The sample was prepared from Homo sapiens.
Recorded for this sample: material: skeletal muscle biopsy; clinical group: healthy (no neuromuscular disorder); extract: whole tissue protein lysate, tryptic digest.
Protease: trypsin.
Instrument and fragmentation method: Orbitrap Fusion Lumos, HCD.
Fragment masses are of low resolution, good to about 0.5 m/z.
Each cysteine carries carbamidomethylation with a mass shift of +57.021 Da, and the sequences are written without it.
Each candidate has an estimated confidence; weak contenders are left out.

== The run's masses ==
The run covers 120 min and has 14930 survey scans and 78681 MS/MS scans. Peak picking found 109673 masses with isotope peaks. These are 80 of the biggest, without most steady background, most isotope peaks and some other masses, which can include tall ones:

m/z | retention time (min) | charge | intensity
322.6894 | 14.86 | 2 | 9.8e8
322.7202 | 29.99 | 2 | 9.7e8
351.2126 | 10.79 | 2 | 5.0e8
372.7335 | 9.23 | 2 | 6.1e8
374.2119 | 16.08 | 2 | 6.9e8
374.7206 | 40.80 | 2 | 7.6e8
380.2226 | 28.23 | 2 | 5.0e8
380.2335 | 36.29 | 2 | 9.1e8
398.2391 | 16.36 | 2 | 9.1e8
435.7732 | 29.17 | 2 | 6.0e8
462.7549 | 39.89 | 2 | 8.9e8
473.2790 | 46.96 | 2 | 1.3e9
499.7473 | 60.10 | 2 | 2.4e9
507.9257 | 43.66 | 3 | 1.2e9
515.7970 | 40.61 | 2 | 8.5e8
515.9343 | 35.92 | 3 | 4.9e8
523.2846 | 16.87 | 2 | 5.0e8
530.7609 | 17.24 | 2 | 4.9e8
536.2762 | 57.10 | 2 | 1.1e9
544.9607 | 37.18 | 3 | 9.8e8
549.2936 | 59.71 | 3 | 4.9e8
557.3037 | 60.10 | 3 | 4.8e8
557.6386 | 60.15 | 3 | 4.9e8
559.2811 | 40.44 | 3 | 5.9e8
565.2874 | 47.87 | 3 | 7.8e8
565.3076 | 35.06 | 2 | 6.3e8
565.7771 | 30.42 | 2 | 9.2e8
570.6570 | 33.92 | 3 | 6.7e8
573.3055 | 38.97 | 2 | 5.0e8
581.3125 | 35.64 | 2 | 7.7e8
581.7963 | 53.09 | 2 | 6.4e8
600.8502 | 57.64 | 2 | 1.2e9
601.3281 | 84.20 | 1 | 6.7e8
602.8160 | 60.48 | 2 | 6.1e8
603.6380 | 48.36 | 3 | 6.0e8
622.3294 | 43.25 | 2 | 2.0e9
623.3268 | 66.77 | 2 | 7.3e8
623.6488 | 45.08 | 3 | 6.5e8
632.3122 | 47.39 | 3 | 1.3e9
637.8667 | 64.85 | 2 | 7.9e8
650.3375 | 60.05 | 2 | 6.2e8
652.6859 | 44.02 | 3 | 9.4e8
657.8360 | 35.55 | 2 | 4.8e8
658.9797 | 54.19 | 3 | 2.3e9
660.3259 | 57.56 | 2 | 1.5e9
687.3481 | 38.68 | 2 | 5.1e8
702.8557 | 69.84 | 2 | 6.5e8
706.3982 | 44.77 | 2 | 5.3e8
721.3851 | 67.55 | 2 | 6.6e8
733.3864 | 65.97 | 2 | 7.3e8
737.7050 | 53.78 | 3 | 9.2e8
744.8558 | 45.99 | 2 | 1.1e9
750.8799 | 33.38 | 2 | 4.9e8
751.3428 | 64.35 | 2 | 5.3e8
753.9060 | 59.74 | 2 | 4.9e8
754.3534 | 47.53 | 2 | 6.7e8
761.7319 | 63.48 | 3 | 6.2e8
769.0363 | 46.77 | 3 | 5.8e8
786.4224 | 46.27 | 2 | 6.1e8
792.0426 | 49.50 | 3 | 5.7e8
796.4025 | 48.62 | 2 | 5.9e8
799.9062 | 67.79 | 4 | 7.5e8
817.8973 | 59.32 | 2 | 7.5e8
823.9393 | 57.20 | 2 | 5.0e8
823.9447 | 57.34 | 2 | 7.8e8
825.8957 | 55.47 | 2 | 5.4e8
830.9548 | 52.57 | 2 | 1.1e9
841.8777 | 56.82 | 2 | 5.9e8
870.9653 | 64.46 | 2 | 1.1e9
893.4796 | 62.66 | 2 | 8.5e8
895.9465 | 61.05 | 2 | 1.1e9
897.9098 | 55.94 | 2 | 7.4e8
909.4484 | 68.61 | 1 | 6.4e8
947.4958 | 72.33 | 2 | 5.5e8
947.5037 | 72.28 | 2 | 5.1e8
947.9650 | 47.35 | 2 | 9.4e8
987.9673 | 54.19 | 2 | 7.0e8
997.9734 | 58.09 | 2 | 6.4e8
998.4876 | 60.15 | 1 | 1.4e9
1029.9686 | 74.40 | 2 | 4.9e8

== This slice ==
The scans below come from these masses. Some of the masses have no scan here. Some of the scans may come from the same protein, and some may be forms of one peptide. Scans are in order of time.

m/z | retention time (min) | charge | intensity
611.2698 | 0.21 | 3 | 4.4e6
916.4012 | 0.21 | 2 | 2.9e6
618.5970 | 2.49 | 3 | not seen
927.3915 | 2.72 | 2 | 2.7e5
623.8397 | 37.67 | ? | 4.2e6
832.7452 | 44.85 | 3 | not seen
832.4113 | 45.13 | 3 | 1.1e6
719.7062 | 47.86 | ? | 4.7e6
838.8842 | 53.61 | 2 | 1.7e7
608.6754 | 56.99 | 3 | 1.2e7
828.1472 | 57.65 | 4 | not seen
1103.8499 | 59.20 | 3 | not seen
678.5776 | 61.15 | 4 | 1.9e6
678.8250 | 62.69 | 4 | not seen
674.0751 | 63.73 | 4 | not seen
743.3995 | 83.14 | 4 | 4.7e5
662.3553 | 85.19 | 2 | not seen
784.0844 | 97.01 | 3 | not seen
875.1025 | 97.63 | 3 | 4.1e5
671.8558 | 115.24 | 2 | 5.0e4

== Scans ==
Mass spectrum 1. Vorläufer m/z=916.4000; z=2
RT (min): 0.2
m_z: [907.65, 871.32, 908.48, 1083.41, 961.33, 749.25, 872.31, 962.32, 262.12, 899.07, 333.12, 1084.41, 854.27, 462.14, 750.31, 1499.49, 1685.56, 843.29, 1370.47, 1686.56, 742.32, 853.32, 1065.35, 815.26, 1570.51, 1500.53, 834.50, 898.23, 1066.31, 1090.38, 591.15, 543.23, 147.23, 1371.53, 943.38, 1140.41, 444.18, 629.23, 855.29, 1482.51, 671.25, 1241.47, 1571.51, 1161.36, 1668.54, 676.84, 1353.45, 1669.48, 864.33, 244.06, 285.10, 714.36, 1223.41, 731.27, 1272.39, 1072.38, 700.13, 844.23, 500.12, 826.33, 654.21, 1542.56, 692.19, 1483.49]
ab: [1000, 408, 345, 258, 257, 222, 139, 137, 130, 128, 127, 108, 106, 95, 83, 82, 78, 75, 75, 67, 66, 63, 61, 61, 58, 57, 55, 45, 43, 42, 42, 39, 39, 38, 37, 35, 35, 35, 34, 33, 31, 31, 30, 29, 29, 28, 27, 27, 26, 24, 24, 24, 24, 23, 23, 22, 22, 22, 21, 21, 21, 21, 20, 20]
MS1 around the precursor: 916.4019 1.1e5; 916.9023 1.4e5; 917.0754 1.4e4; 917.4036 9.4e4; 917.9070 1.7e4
Match: QREEQAEPDGTEEADK 0.99
Peak annotations: 244.06 -> y2-H2O, 262.12 -> y2, 285.10 -> b2, 333.12 -> y3, 444.18 -> y4-H2O, 462.14 -> y4, 543.23 -> b4, 591.15 -> y5, 654.21 -> b5-NH3, 671.25 -> b5, 692.19 -> y6, 714.36 -> a6, 731.27 -> y7-H2O, 742.32 -> b6, 749.25 -> y7, 750.31 -> y7 isotope, 853.32 -> b7-H2O, 854.27 -> b7-NH3, 855.29 -> b7-NH3 isotope, 864.33 -> y8, 871.32 -> b7, 872.31 -> b7 isotope, 907.65 -> prec-H2O 2+, 943.38 -> y9-H2O, 961.33 -> y9, 962.32 -> y9 isotope, 1065.35 -> b9-H2O, 1072.38 -> y10-H2O, 1083.41 -> b9, 1084.41 -> b9 isotope, 1090.38 -> y10, 1140.41 -> b10, 1161.36 -> y11, 1223.41 -> b11-H2O, 1241.47 -> b11, 1272.39 -> y12-NH3, 1353.45 -> b12-NH3, 1370.47 -> b12, 1371.53 -> b12 isotope, 1482.51 -> b13-NH3, 1483.49 -> b13-NH3 isotope, 1499.49 -> b13, 1500.53 -> b13 isotope, 1542.56 -> a14, 1570.51 -> b14, 1571.51 -> b14 isotope, 1668.54 -> b15-NH3, 1669.48 -> b15-NH3 isotope

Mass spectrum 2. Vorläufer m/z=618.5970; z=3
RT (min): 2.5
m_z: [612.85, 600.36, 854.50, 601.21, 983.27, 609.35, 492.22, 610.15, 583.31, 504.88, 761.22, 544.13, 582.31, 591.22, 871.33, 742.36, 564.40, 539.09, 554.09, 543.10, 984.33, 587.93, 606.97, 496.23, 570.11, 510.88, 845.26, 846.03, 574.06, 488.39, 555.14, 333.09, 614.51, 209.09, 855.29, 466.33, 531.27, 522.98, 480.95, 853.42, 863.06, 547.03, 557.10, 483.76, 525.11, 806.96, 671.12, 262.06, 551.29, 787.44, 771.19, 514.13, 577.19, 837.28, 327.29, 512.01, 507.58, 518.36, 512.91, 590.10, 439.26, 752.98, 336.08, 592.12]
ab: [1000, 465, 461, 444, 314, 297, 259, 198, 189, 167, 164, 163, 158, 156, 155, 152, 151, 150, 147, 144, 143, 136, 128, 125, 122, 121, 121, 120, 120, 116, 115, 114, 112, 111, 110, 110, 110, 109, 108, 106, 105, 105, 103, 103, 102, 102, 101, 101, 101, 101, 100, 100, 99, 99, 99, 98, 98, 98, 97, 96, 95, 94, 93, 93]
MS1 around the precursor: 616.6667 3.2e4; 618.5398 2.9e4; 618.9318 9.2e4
Relative to scan 1, this peptide measures about 21.98 Da heavier. The peaks in common include scan 1's b4, b5, b6, b7, y2 and y3. Moved by the same mass: scan 1's y7 to 771.19, y9 to 983.27.
Match: QREEQAEPDGTEEADK and a sodium ion in place of a proton (+21.982 Da), position not fixed by the fragments 0.90
Peak annotations: 262.06 -> y2, 333.09 -> y3, 336.08 -> b5 2+, 492.22 -> y9 2+, 525.11 -> b4-H2O, 543.10 -> b4, 671.12 -> b5, 742.36 -> b6, 761.22 -> b13 2+, 771.19 -> y7, 854.50 -> b15 2+, 871.33 -> b7, 983.27 -> y9, 984.33 -> y9 isotope

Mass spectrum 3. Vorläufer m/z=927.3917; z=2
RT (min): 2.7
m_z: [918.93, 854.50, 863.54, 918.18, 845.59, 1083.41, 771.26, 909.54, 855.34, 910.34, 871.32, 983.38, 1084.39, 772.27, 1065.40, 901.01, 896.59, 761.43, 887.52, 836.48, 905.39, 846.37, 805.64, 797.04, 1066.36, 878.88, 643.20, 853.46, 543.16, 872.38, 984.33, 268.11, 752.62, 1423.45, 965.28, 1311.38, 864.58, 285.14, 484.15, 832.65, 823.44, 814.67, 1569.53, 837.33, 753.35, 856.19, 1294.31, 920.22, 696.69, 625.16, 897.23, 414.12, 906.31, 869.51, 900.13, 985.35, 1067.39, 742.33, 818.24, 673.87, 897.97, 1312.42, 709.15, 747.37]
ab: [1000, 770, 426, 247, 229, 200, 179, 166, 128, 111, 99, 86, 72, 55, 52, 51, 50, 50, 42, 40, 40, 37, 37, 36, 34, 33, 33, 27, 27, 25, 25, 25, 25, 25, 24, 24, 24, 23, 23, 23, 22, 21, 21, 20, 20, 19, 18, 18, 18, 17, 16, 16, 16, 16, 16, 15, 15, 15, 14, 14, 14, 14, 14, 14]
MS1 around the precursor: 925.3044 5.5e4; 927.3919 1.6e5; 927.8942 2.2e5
The same neutral mass as scan 2, at another charge and at about the same time. Recurring here: scan 2's b4, b7, y7 and y9.
Match: QREEQAEPDGTEEADK + a sodium ion in place of a proton (+21.982 Da) (site open) 0.90
Peak annotations: 268.11 -> b2-NH3, 285.14 -> b2, 484.15 -> y4, 543.16 -> b4, 643.20 -> a5, 771.26 -> y7, 772.27 -> y7 isotope, 853.46 -> b7-H2O, 863.54 -> y15 2+, 871.32 -> b7, 872.38 -> b7 isotope, 918.18 -> prec-H2O 2+, 965.28 -> y9-H2O, 983.38 -> y9, 984.33 -> y9 isotope, 1065.40 -> b9-H2O, 1083.41 -> b9, 1084.39 -> b9 isotope, 1311.38 -> y12, 1312.42 -> y12 isotope, 1423.45 -> y13-NH3, 1569.53 -> y14

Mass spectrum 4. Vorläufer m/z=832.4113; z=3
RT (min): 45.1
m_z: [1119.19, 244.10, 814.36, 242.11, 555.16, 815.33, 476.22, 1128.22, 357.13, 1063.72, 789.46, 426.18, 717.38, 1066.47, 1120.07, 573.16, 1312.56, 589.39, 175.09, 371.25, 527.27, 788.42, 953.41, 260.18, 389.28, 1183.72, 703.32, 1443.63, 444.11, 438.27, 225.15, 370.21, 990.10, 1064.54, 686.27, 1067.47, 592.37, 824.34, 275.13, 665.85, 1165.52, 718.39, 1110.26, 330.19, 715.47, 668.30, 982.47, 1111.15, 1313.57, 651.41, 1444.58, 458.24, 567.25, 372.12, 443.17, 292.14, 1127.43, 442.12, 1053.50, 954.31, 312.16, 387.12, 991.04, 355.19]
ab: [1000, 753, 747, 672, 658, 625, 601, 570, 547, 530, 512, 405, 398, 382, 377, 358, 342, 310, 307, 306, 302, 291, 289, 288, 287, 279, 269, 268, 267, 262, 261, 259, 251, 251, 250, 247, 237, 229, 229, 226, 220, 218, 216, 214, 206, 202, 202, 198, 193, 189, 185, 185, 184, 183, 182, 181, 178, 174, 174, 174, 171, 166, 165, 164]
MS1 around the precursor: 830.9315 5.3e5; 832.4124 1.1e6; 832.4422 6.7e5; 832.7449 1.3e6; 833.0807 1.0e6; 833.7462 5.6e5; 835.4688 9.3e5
Match: LQQFFNHHMFVLEQEEYKK 0.99
Peak annotations: 225.15 -> b2-NH3, 242.11 -> b2, 275.13 -> y2, 370.21 -> b3, 389.28 -> y9 3+ or b9-H2O 3+, 438.27 -> y3, 458.24 -> b7 2+, 567.25 -> y4, 592.37 -> b9 2+, 665.85 -> b10 2+, 715.47 -> b11 2+, 824.34 -> y6, 953.41 -> y7, 954.31 -> y7 isotope, 990.10 -> y15 2+, 1063.72 -> y16 2+, 1066.47 -> y8, 1067.47 -> y8 isotope, 1127.43 -> y17 2+, 1165.52 -> y9, 1312.56 -> y10, 1313.57 -> y10 isotope, 1443.63 -> y11, 1444.58 -> y11 isotope

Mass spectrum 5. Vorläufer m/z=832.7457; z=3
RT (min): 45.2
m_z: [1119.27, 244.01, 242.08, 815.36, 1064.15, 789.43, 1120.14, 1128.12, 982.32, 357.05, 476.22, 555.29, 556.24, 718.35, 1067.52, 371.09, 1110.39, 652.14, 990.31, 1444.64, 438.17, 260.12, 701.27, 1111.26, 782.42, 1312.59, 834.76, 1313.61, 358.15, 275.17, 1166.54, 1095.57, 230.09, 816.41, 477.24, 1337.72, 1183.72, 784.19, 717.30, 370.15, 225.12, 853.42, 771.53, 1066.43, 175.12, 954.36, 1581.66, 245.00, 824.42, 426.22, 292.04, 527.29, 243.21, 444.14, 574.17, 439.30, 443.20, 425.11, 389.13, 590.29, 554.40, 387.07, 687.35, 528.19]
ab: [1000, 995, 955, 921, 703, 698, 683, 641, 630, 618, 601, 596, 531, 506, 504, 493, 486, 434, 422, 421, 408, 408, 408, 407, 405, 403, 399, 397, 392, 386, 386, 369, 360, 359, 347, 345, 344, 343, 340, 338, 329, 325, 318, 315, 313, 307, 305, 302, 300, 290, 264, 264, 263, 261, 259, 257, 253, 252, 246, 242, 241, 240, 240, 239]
Match: LQQFFNHHMFVLEQ(deam)EEYKK 0.45; alternatively LQQFFNHHMFVLEQEEYKK via the M+1 peak 0.20
Peak annotations for the leading candidate: 242.08 -> b2, 275.17 -> y2, 370.15 -> b3, 438.17 -> y3, 444.14 -> b10 3+, 687.35 -> b16 3+, 784.19 -> b18 3+, 954.36 -> y7, 990.31 -> y15 2+, 1064.15 -> y16 2+, 1067.52 -> y8, 1128.12 -> y17 2+, 1166.54 -> y9, 1444.64 -> y11, 1581.66 -> y12

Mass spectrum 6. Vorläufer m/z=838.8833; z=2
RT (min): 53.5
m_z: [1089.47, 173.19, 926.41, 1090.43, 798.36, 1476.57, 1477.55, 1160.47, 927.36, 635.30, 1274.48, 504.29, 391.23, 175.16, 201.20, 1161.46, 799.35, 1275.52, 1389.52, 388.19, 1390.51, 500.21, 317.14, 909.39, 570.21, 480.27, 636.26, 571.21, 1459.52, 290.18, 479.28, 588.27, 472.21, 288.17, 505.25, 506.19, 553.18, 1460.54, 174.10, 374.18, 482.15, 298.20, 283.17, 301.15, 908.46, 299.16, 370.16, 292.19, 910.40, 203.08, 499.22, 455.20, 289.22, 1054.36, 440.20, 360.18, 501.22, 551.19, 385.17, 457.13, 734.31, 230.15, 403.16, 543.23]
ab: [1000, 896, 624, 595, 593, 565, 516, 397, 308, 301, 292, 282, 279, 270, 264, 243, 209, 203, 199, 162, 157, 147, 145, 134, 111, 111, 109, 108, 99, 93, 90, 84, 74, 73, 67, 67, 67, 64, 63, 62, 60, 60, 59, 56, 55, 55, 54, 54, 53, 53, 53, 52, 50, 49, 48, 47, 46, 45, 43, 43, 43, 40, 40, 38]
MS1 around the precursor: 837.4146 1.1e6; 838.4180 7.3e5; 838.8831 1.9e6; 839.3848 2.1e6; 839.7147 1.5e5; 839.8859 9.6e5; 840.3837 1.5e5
Match: SISDNAYQYMLTDR 0.99
Peak annotations: 173.19 -> a2, 175.16 -> y1, 201.20 -> b2, 288.17 -> b3, 290.18 -> y2, 374.18 -> y3-NH3, 385.17 -> b4-H2O, 391.23 -> y3, 403.16 -> b4, 499.22 -> b5-H2O, 500.21 -> b5-NH3, 501.22 -> b5-NH3 isotope, 504.29 -> y4, 505.25 -> y4 isotope, 570.21 -> b6-H2O, 588.27 -> b6, 635.30 -> y5, 636.26 -> y5 isotope, 734.31 -> b7-NH3, 798.36 -> y6, 799.35 -> y6 isotope, 908.46 -> y7-H2O, 909.39 -> y7-NH3, 910.40 -> y7-NH3 isotope, 926.41 -> y7, 927.36 -> y7 isotope, 1089.47 -> y8, 1090.43 -> y8 isotope, 1160.47 -> y9, 1161.46 -> y9 isotope, 1274.48 -> y10, 1275.52 -> y10 isotope, 1389.52 -> y11, 1390.51 -> y11 isotope, 1459.52 -> y12-NH3, 1460.54 -> y12-NH3 isotope, 1476.57 -> y12, 1477.55 -> y12 isotope

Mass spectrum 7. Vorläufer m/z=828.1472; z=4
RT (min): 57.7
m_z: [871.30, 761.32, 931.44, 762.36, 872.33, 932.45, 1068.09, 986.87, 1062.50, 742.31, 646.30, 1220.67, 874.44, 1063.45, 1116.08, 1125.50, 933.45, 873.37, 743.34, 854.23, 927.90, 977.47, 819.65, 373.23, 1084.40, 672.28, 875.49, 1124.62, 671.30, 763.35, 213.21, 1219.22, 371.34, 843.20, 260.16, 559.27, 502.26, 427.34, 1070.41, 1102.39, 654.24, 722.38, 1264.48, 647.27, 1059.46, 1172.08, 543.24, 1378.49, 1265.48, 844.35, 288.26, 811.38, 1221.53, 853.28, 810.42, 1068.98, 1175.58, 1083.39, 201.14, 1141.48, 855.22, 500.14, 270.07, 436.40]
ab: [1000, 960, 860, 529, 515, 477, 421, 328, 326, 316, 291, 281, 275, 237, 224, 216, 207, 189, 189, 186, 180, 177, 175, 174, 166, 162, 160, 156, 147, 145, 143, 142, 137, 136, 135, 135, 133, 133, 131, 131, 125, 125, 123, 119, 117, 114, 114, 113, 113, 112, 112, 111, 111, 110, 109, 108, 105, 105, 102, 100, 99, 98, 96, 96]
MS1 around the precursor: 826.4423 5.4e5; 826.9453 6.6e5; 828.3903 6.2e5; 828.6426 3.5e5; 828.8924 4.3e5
Against scan 1, the neutral mass is about 1477.77 Da heavier. Recurring here: scan 1's b4, b5, b6, b7 and b9.
Match: QREEQAEPDGTEEADKSAYLMGLN(deam)SADLLK 0.90
Peak annotations: 260.16 -> y2, 373.23 -> y3, 436.40 -> b7 2+, 543.24 -> b4, 559.27 -> y5, 646.30 -> y6, 647.27 -> y6 isotope, 654.24 -> b5-NH3, 671.30 -> b5, 742.31 -> b6, 761.32 -> y7, 762.36 -> y7 isotope, 843.20 -> b15 2+, 853.28 -> b7-H2O, 871.30 -> b7, 872.33 -> b7 isotope, 874.44 -> y8, 875.49 -> y8 isotope, 931.44 -> y9, 932.45 -> y9 isotope, 977.47 -> b18-H2O 2+, 986.87 -> b18 2+, 1062.50 -> y10, 1063.45 -> y10 isotope, 1068.09 -> b19 2+, 1083.39 -> b9, 1124.62 -> b20 2+, 1175.58 -> y11

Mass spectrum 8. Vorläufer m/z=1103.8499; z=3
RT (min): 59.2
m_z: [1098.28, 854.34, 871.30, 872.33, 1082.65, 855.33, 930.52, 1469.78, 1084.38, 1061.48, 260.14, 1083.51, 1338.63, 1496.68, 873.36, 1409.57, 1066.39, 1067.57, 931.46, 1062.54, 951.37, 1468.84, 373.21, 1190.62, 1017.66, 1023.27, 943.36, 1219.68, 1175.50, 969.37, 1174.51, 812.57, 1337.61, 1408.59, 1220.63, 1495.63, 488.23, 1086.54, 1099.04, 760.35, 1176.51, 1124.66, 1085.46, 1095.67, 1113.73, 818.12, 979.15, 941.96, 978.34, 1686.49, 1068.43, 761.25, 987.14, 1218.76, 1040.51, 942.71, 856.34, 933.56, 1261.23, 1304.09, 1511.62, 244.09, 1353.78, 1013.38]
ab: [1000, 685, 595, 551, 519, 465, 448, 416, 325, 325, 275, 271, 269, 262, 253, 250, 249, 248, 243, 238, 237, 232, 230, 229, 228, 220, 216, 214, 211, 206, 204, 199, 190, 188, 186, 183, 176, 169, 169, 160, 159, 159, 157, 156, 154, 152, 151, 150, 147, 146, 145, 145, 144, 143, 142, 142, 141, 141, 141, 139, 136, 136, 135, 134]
The same neutral mass as scan 7, at another charge, but 2 min later. A modification may sit on another residue here, which would move the fragments between the two sites. Recurring here: scan 7's b18 2+, y2 and y3.
Match: Q(deam)REEQAEPDGTEEADKSAYLMGLNSADLLK 0.60; alternatively QREEQ(deam)AEPDGTEEADKSAYLMGLNSADLLK 0.35
Peak annotations for the leading candidate: 260.14 -> y2, 373.21 -> y3, 488.23 -> y4, 760.35 -> y7, 812.57 -> y15 2+, 854.34 -> b7-H2O, 855.33 -> b7-H2O isotope, 930.52 -> y9, 931.46 -> y9 isotope, 951.37 -> b17 2+ or b8-H2O, 969.37 -> b8, 978.34 -> b18-NH3 2+ or b18-H2O 2+, 987.14 -> b18 2+, 1017.66 -> b28 3+, 1061.48 -> y10, 1062.54 -> y10 isotope, 1066.39 -> b9-H2O, 1084.38 -> b9, 1085.46 -> b9 isotope, 1113.73 -> y21 2+, 1174.51 -> y11, 1190.62 -> b21 2+, 1219.68 -> y23 2+, 1337.61 -> y12, 1408.59 -> y13, 1495.63 -> y14, 1686.49 -> b15

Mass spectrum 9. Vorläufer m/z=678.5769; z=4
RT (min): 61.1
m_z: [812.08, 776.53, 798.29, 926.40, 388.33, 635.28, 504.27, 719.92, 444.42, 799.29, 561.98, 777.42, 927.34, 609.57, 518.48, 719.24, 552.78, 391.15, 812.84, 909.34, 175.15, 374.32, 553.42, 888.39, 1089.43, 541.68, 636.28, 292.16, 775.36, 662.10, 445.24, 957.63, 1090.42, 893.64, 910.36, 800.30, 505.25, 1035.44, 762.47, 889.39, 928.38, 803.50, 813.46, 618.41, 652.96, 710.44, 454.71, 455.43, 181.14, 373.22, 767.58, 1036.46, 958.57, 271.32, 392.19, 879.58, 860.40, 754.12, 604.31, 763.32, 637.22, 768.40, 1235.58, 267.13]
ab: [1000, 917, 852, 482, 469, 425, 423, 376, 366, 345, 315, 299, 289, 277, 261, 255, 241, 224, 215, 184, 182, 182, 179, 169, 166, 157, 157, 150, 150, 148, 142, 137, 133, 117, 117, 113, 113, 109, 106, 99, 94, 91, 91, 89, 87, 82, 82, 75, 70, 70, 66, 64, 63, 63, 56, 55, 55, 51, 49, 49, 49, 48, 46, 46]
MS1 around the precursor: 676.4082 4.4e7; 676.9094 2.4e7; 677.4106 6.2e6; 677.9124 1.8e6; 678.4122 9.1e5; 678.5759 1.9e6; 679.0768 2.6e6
Against scan 6, this peptide measures about 1034.53 Da heavier. The peaks in common include scan 6's y1, y3, y4, y5, y6, y7 and y8. Moved by the same mass: scan 6's b2 to 1235.58 (b11 here).
Match: RSEAPPHIFSISDNAYQYMLTDR 0.99
Peak annotations: 175.15 -> y1, 271.32 -> b5 2+, 388.33 -> b7 2+, 391.15 -> y3, 392.19 -> y3 isotope, 504.27 -> y4, 505.25 -> y4 isotope, 518.48 -> b9 2+, 541.68 -> b15 3+, 561.98 -> b10 2+, 618.41 -> b11 2+, 635.28 -> y5, 636.28 -> y5 isotope, 652.96 -> b12-H2O 2+, 662.10 -> b12 2+, 710.44 -> b13-H2O 2+, 719.24 -> b13 2+, 775.36 -> b7, 776.53 -> b14 2+, 798.29 -> y6, 799.29 -> y6 isotope, 812.08 -> b15 2+, 860.40 -> a8, 888.39 -> b8, 889.39 -> b8 isotope, 893.64 -> b16 2+, 909.34 -> y7-NH3, 910.36 -> y7-NH3 isotope, 926.40 -> y7, 927.34 -> y7 isotope, 957.63 -> b17 2+, 1035.44 -> b9, 1036.46 -> b9 isotope, 1089.43 -> y8, 1090.42 -> y8 isotope, 1235.58 -> b11

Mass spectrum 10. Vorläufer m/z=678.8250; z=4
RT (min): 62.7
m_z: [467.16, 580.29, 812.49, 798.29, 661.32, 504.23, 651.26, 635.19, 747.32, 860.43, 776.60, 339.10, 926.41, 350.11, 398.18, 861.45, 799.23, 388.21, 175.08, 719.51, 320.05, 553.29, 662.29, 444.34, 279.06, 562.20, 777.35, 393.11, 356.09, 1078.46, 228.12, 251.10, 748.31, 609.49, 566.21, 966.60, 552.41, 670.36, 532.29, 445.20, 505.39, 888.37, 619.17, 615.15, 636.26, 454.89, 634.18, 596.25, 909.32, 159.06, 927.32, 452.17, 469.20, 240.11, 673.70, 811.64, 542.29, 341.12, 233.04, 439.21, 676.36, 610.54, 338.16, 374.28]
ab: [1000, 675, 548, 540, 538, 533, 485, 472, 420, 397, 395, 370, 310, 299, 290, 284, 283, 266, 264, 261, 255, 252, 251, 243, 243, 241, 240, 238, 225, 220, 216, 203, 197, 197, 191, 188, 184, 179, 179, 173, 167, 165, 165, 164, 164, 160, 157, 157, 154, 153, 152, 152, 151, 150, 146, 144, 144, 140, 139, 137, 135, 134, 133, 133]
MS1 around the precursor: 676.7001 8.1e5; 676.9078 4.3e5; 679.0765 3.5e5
Match: RSEAPPHIFSISDN(deam)AYQYMLTDR 0.40; alternatively R(cit)SEAPPHIFSISDNAYQYMLTDR 0.10; alternatively RSEAPPHIFSISDNAYQYMLTDR via the M+1 peak 0.05
Peak annotations for the leading candidate: 175.08 -> y1, 356.09 -> b3-NH3, 388.21 -> b7 2+, 504.23 -> y4, 505.39 -> y4 isotope, 609.49 -> b11-H2O 2+, 635.19 -> y5, 636.26 -> y5 isotope, 719.51 -> b13 2+, 747.32 -> a7, 776.60 -> b14 2+, 798.29 -> y6, 799.23 -> y6 isotope, 812.49 -> b15 2+, 860.43 -> a8, 888.37 -> b8, 926.41 -> y7, 927.32 -> y7 isotope

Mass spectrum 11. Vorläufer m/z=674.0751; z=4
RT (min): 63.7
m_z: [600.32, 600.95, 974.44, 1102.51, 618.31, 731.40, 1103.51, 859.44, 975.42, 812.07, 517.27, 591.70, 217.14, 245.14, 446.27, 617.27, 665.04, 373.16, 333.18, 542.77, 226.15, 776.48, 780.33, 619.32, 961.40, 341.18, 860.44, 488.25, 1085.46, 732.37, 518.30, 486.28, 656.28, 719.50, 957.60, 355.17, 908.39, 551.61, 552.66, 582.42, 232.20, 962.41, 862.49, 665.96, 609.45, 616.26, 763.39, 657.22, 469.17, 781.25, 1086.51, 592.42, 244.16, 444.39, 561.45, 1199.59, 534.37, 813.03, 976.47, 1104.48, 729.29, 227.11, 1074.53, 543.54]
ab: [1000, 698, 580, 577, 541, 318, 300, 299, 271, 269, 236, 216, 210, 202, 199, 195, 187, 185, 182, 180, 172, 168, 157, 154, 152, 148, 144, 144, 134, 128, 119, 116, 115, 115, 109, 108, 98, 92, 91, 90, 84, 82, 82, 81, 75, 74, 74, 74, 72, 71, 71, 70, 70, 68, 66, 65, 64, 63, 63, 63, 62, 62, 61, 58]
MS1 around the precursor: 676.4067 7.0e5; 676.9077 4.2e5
Against scan 9, this peptide measures about 18.01 Da lighter. Shared peaks include that scan's b11 2+, b13 2+, b14 2+, b15 2+ and b17 2+. Moved by the same mass: that scan's y4 to 486.28, y5 to 617.27, y6 to 780.33, y7 to 908.39.
Match: RSEAPPHIFSISDNAYQYMLTD(-h2o)R 0.55; alternatively RSEAPPHIFSISDNAYQYMLT(-h2o)DR 0.30
Peak annotations for the leading candidate: 226.15 -> b2-H2O, 244.16 -> b2, 355.17 -> b3-H2O or y3-H2O, 373.16 -> y3 or b3, 444.39 -> b4, 469.17 -> y4-NH3, 486.28 -> y4, 600.32 -> y5-NH3, 609.45 -> b11-H2O 2+, 617.27 -> y5, 618.31 -> b11 2+, 719.50 -> b13 2+, 763.39 -> y6-NH3, 776.48 -> b14 2+, 780.33 -> y6, 781.25 -> y6 isotope, 812.07 -> b15 2+, 908.39 -> y7, 957.60 -> b17 2+

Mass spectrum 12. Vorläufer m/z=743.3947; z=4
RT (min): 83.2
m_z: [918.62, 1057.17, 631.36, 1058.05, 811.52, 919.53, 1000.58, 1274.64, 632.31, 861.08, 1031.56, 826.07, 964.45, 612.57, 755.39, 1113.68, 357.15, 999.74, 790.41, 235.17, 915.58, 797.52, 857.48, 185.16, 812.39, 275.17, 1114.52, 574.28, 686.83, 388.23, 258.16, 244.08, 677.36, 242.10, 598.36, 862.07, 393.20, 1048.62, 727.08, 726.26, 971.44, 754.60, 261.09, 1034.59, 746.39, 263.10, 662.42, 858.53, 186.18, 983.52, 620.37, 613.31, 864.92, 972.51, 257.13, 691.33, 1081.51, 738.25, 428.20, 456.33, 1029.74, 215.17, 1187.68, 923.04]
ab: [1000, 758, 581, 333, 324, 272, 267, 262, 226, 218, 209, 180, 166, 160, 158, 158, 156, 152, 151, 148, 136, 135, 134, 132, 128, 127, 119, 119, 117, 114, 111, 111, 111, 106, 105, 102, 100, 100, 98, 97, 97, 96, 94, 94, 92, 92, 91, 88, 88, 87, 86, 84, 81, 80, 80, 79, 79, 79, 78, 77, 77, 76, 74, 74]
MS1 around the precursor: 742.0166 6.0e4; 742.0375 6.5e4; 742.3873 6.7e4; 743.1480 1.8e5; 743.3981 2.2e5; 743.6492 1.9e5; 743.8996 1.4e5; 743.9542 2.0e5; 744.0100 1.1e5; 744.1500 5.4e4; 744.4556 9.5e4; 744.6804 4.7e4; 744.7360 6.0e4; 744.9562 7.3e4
Match: GKPEAHFSLIHYAGIVDYN(deam)IIGWLQK 0.35; alternatively GKPEAHFSLIHYAGIVDYNIIGWLQK via the M+1 peak 0.30
Peak annotations for the leading candidate: 242.10 -> b5 2+, 257.13 -> y2-H2O, 258.16 -> y2-NH3, 275.17 -> y2, 388.23 -> y3, 428.20 -> b8 2+, 574.28 -> y4, 613.31 -> y5-H2O, 620.37 -> b6, 631.36 -> y5, 632.31 -> y5 isotope, 691.33 -> b12 2+, 726.26 -> b13 2+ or y6-H2O, 811.52 -> b15 2+, 857.48 -> y7, 858.53 -> y7 isotope, 861.08 -> b16 2+, 918.62 -> b17 2+, 1048.62 -> b19-H2O 2+, 1057.17 -> b19 2+

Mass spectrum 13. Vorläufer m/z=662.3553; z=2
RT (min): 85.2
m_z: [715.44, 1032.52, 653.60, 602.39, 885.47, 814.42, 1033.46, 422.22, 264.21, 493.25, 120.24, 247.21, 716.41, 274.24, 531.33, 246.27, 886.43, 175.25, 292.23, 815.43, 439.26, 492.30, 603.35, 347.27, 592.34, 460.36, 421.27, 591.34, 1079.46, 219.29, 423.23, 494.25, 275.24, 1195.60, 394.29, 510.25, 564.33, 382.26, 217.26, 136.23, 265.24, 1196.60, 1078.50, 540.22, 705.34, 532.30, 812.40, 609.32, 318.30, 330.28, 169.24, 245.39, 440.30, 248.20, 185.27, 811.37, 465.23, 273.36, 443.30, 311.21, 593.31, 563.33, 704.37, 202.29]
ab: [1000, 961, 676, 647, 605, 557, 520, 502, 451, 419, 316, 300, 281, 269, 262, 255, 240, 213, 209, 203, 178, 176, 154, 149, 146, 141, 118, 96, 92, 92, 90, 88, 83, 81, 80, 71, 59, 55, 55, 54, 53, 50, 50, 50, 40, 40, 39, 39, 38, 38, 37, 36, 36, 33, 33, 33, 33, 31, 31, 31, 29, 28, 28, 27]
Match: QYFAVIAAIGDR 0.99
Peak annotations: 120.24 -> immonium F, 136.23 -> immonium Y, 175.25 -> y1, 264.21 -> a2, 274.24 -> b2-H2O, 292.23 -> b2, 330.28 -> y3-NH3, 347.27 -> y3, 421.27 -> b3-H2O, 422.22 -> b3-NH3, 423.23 -> b3-NH3 isotope, 439.26 -> b3, 440.30 -> b3 isotope, 460.36 -> y4, 492.30 -> b4-H2O, 493.25 -> b4-NH3, 494.25 -> b4-NH3 isotope, 510.25 -> b4, 531.33 -> y5, 532.30 -> y5 isotope, 591.34 -> b5-H2O, 592.34 -> b5-NH3, 593.31 -> b5-NH3 isotope, 602.39 -> y6, 603.35 -> y6 isotope, 609.32 -> b5, 653.60 -> prec-H2O 2+, 704.37 -> b6-H2O, 705.34 -> b6-NH3, 715.44 -> y7, 716.41 -> y7 isotope, 814.42 -> y8, 815.43 -> y8 isotope, 885.47 -> y9, 886.43 -> y9 isotope, 1032.52 -> y10, 1033.46 -> y10 isotope, 1195.60 -> y11, 1196.60 -> y11 isotope

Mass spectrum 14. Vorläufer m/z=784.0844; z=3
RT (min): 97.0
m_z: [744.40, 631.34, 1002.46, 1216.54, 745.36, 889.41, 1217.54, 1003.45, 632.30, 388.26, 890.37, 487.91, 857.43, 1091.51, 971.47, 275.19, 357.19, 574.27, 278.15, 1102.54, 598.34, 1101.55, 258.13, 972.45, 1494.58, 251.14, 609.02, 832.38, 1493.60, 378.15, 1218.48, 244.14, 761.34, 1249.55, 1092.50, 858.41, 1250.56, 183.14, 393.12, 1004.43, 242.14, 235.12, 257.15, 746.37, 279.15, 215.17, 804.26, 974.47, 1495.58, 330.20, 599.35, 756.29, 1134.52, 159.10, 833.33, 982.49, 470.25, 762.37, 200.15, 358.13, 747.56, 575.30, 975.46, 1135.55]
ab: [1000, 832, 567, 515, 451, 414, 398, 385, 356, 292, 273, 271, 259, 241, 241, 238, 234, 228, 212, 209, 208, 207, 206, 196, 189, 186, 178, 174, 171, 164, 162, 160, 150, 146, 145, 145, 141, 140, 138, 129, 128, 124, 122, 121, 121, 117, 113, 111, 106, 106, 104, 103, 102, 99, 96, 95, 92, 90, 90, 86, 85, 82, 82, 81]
Match: FSLIHYAGIVDYNIIGWLQK 0.90
Peak annotations: 159.10 -> immonium W, 235.12 -> b2, 257.15 -> y2-H2O, 258.13 -> y2-NH3, 275.19 -> y2, 330.20 -> b3-H2O, 388.26 -> y3, 574.27 -> y4, 575.30 -> y4 isotope, 598.34 -> b5, 599.35 -> b5 isotope, 609.02 -> b11 2+, 631.34 -> y5, 632.30 -> y5 isotope, 744.40 -> y6, 745.36 -> y6 isotope, 761.34 -> b6, 762.37 -> b6 isotope, 832.38 -> b7, 833.33 -> b7 isotope, 857.43 -> y7, 858.41 -> y7 isotope, 889.41 -> b8, 890.37 -> b8 isotope, 971.47 -> y8, 974.47 -> a9, 982.49 -> b17 2+, 1002.46 -> b9, 1003.45 -> b9 isotope, 1101.55 -> b10, 1102.54 -> b19 2+ or y19 2+, 1134.52 -> y9, 1135.55 -> y9 isotope, 1216.54 -> b11, 1217.54 -> b11 isotope, 1249.55 -> y10, 1250.56 -> y10 isotope, 1493.60 -> b13, 1494.58 -> b13 isotope

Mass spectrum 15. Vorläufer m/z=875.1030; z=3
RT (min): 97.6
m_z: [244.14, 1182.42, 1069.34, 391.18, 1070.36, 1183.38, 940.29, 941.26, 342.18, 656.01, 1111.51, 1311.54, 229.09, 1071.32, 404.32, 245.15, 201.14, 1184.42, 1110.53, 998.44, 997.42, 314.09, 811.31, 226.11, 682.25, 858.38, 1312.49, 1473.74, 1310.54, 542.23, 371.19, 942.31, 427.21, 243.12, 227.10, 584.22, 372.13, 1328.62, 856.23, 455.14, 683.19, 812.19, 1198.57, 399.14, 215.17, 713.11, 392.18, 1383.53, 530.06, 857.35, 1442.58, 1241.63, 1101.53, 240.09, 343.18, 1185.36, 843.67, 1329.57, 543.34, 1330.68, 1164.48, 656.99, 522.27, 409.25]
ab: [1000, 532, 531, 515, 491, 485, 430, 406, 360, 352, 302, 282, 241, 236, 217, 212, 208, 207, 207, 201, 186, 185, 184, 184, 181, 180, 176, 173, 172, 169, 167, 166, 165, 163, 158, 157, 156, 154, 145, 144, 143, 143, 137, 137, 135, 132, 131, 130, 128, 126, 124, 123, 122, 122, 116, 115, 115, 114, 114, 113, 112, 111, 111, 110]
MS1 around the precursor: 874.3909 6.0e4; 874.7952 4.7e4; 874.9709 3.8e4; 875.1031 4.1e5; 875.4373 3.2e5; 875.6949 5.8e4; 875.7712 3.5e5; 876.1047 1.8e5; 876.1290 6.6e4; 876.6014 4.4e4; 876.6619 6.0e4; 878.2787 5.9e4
Match: IDLIEKPMGIMSILEEECMFPK 0.99
Peak annotations: 201.14 -> a2, 226.11 -> y2-H2O, 229.09 -> b2, 244.14 -> y2, 314.09 -> a3, 342.18 -> b3, 391.18 -> y3, 392.18 -> y3 isotope, 427.21 -> a4, 455.14 -> b4, 522.27 -> y4, 584.22 -> b5, 656.01 -> b12-H2O 2+, 682.25 -> y5, 811.31 -> y6, 940.29 -> y7, 997.42 -> b9, 1069.34 -> y8, 1110.53 -> b10, 1164.48 -> y9-H2O, 1182.42 -> y9, 1183.38 -> y9 isotope, 1198.57 -> y20 2+, 1241.63 -> b11, 1328.62 -> b12, 1329.57 -> b12 isotope

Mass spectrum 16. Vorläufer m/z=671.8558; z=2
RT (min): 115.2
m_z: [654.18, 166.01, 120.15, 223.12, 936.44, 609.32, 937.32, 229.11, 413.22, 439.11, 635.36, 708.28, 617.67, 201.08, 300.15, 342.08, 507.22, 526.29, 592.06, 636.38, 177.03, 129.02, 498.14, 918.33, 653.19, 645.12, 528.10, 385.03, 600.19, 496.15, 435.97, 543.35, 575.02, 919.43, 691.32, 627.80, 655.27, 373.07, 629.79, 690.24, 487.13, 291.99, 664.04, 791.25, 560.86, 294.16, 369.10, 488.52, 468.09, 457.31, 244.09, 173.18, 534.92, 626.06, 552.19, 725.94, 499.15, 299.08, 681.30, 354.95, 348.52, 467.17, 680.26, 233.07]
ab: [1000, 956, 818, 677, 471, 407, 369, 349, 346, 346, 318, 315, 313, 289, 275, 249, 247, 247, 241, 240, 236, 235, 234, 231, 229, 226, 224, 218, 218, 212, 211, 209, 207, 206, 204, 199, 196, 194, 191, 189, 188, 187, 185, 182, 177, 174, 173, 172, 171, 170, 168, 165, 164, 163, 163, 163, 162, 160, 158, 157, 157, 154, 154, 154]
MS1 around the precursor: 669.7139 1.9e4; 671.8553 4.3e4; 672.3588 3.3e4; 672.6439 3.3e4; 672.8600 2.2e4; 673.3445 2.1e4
Match: QYFIGVLDIAGF 0.99
Peak annotations: 120.15 -> immonium F, 166.01 -> y1, 223.12 -> y2, 291.99 -> b2, 294.16 -> y3, 439.11 -> b3, 552.19 -> b4, 609.32 -> b5, 635.36 -> y6, 690.24 -> b6-H2O, 691.32 -> b6-NH3, 708.28 -> b6, 791.25 -> y8, 936.44 -> b8

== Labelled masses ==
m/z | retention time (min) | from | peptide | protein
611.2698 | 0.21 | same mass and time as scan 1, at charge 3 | QREEQAEPDGTEEADK | MYH7
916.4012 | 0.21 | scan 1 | QREEQAEPDGTEEADK | MYH7
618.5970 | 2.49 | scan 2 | QREEQAEPDGTEEADK and a sodium ion in place of a proton (+21.982 Da), position not fixed by the fragments | MYH7
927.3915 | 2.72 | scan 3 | QREEQAEPDGTEEADK, carrying a sodium ion in place of a proton (+21.982 Da) at an undetermined site | MYH7
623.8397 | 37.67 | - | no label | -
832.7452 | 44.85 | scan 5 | LQQFFNHHMFVLEQ(deam)EEYKK (only a guess) | MYH7 (or a close relative), if the peptide is right
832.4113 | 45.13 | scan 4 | LQQFFNHHMFVLEQEEYKK | MYH7 (or a close relative)
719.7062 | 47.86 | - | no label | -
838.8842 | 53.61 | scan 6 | SISDNAYQYMLTDR | MYH7 (or a close relative)
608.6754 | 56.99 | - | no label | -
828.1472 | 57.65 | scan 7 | QREEQAEPDGTEEADKSAYLMGLN(deam)SADLLK | MYH7
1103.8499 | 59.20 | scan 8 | Q(deam)REEQAEPDGTEEADKSAYLMGLNSADLLK (site uncertain) | MYH7
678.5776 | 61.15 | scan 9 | RSEAPPHIFSISDNAYQYMLTDR | MYH7 (or a close relative)
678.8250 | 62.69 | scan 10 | RSEAPPHIFSISDN(deam)AYQYMLTDR (only a guess) | MYH7 (or a close relative), if the peptide is right
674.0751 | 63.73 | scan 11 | RSEAPPHIFSISDNAYQYMLTD(-h2o)R (site uncertain) | MYH7 (or a close relative)
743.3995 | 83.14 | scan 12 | GKPEAHFSLIHYAGIVDYN(deam)IIGWLQK (only a guess) | MYH7, if the peptide is right
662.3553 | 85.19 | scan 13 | QYFAVIAAIGDR | MYH7
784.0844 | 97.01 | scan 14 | FSLIHYAGIVDYNIIGWLQK | MYH7
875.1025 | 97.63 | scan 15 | IDLIEKPMGIMSILEEECMFPK | MYH7 (or a close relative)
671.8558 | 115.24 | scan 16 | QYFIGVLDIAGF | MYH7 (or a close relative)

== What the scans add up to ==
- Scans 1, 2, 3, 4, 6, 7, 8, 9, 11, 13, 14, 15 and 16: 9 peptides of Myosin-7 (MYH7, P12883). These scans cover residues 147-169, 193-204, 368-397, 454-465, 485-503, 521-542 and 577-596 of its 1935 residues. 5 of the peptides could also come from a close relative. Scans 5, 10 and 12 may belong here too.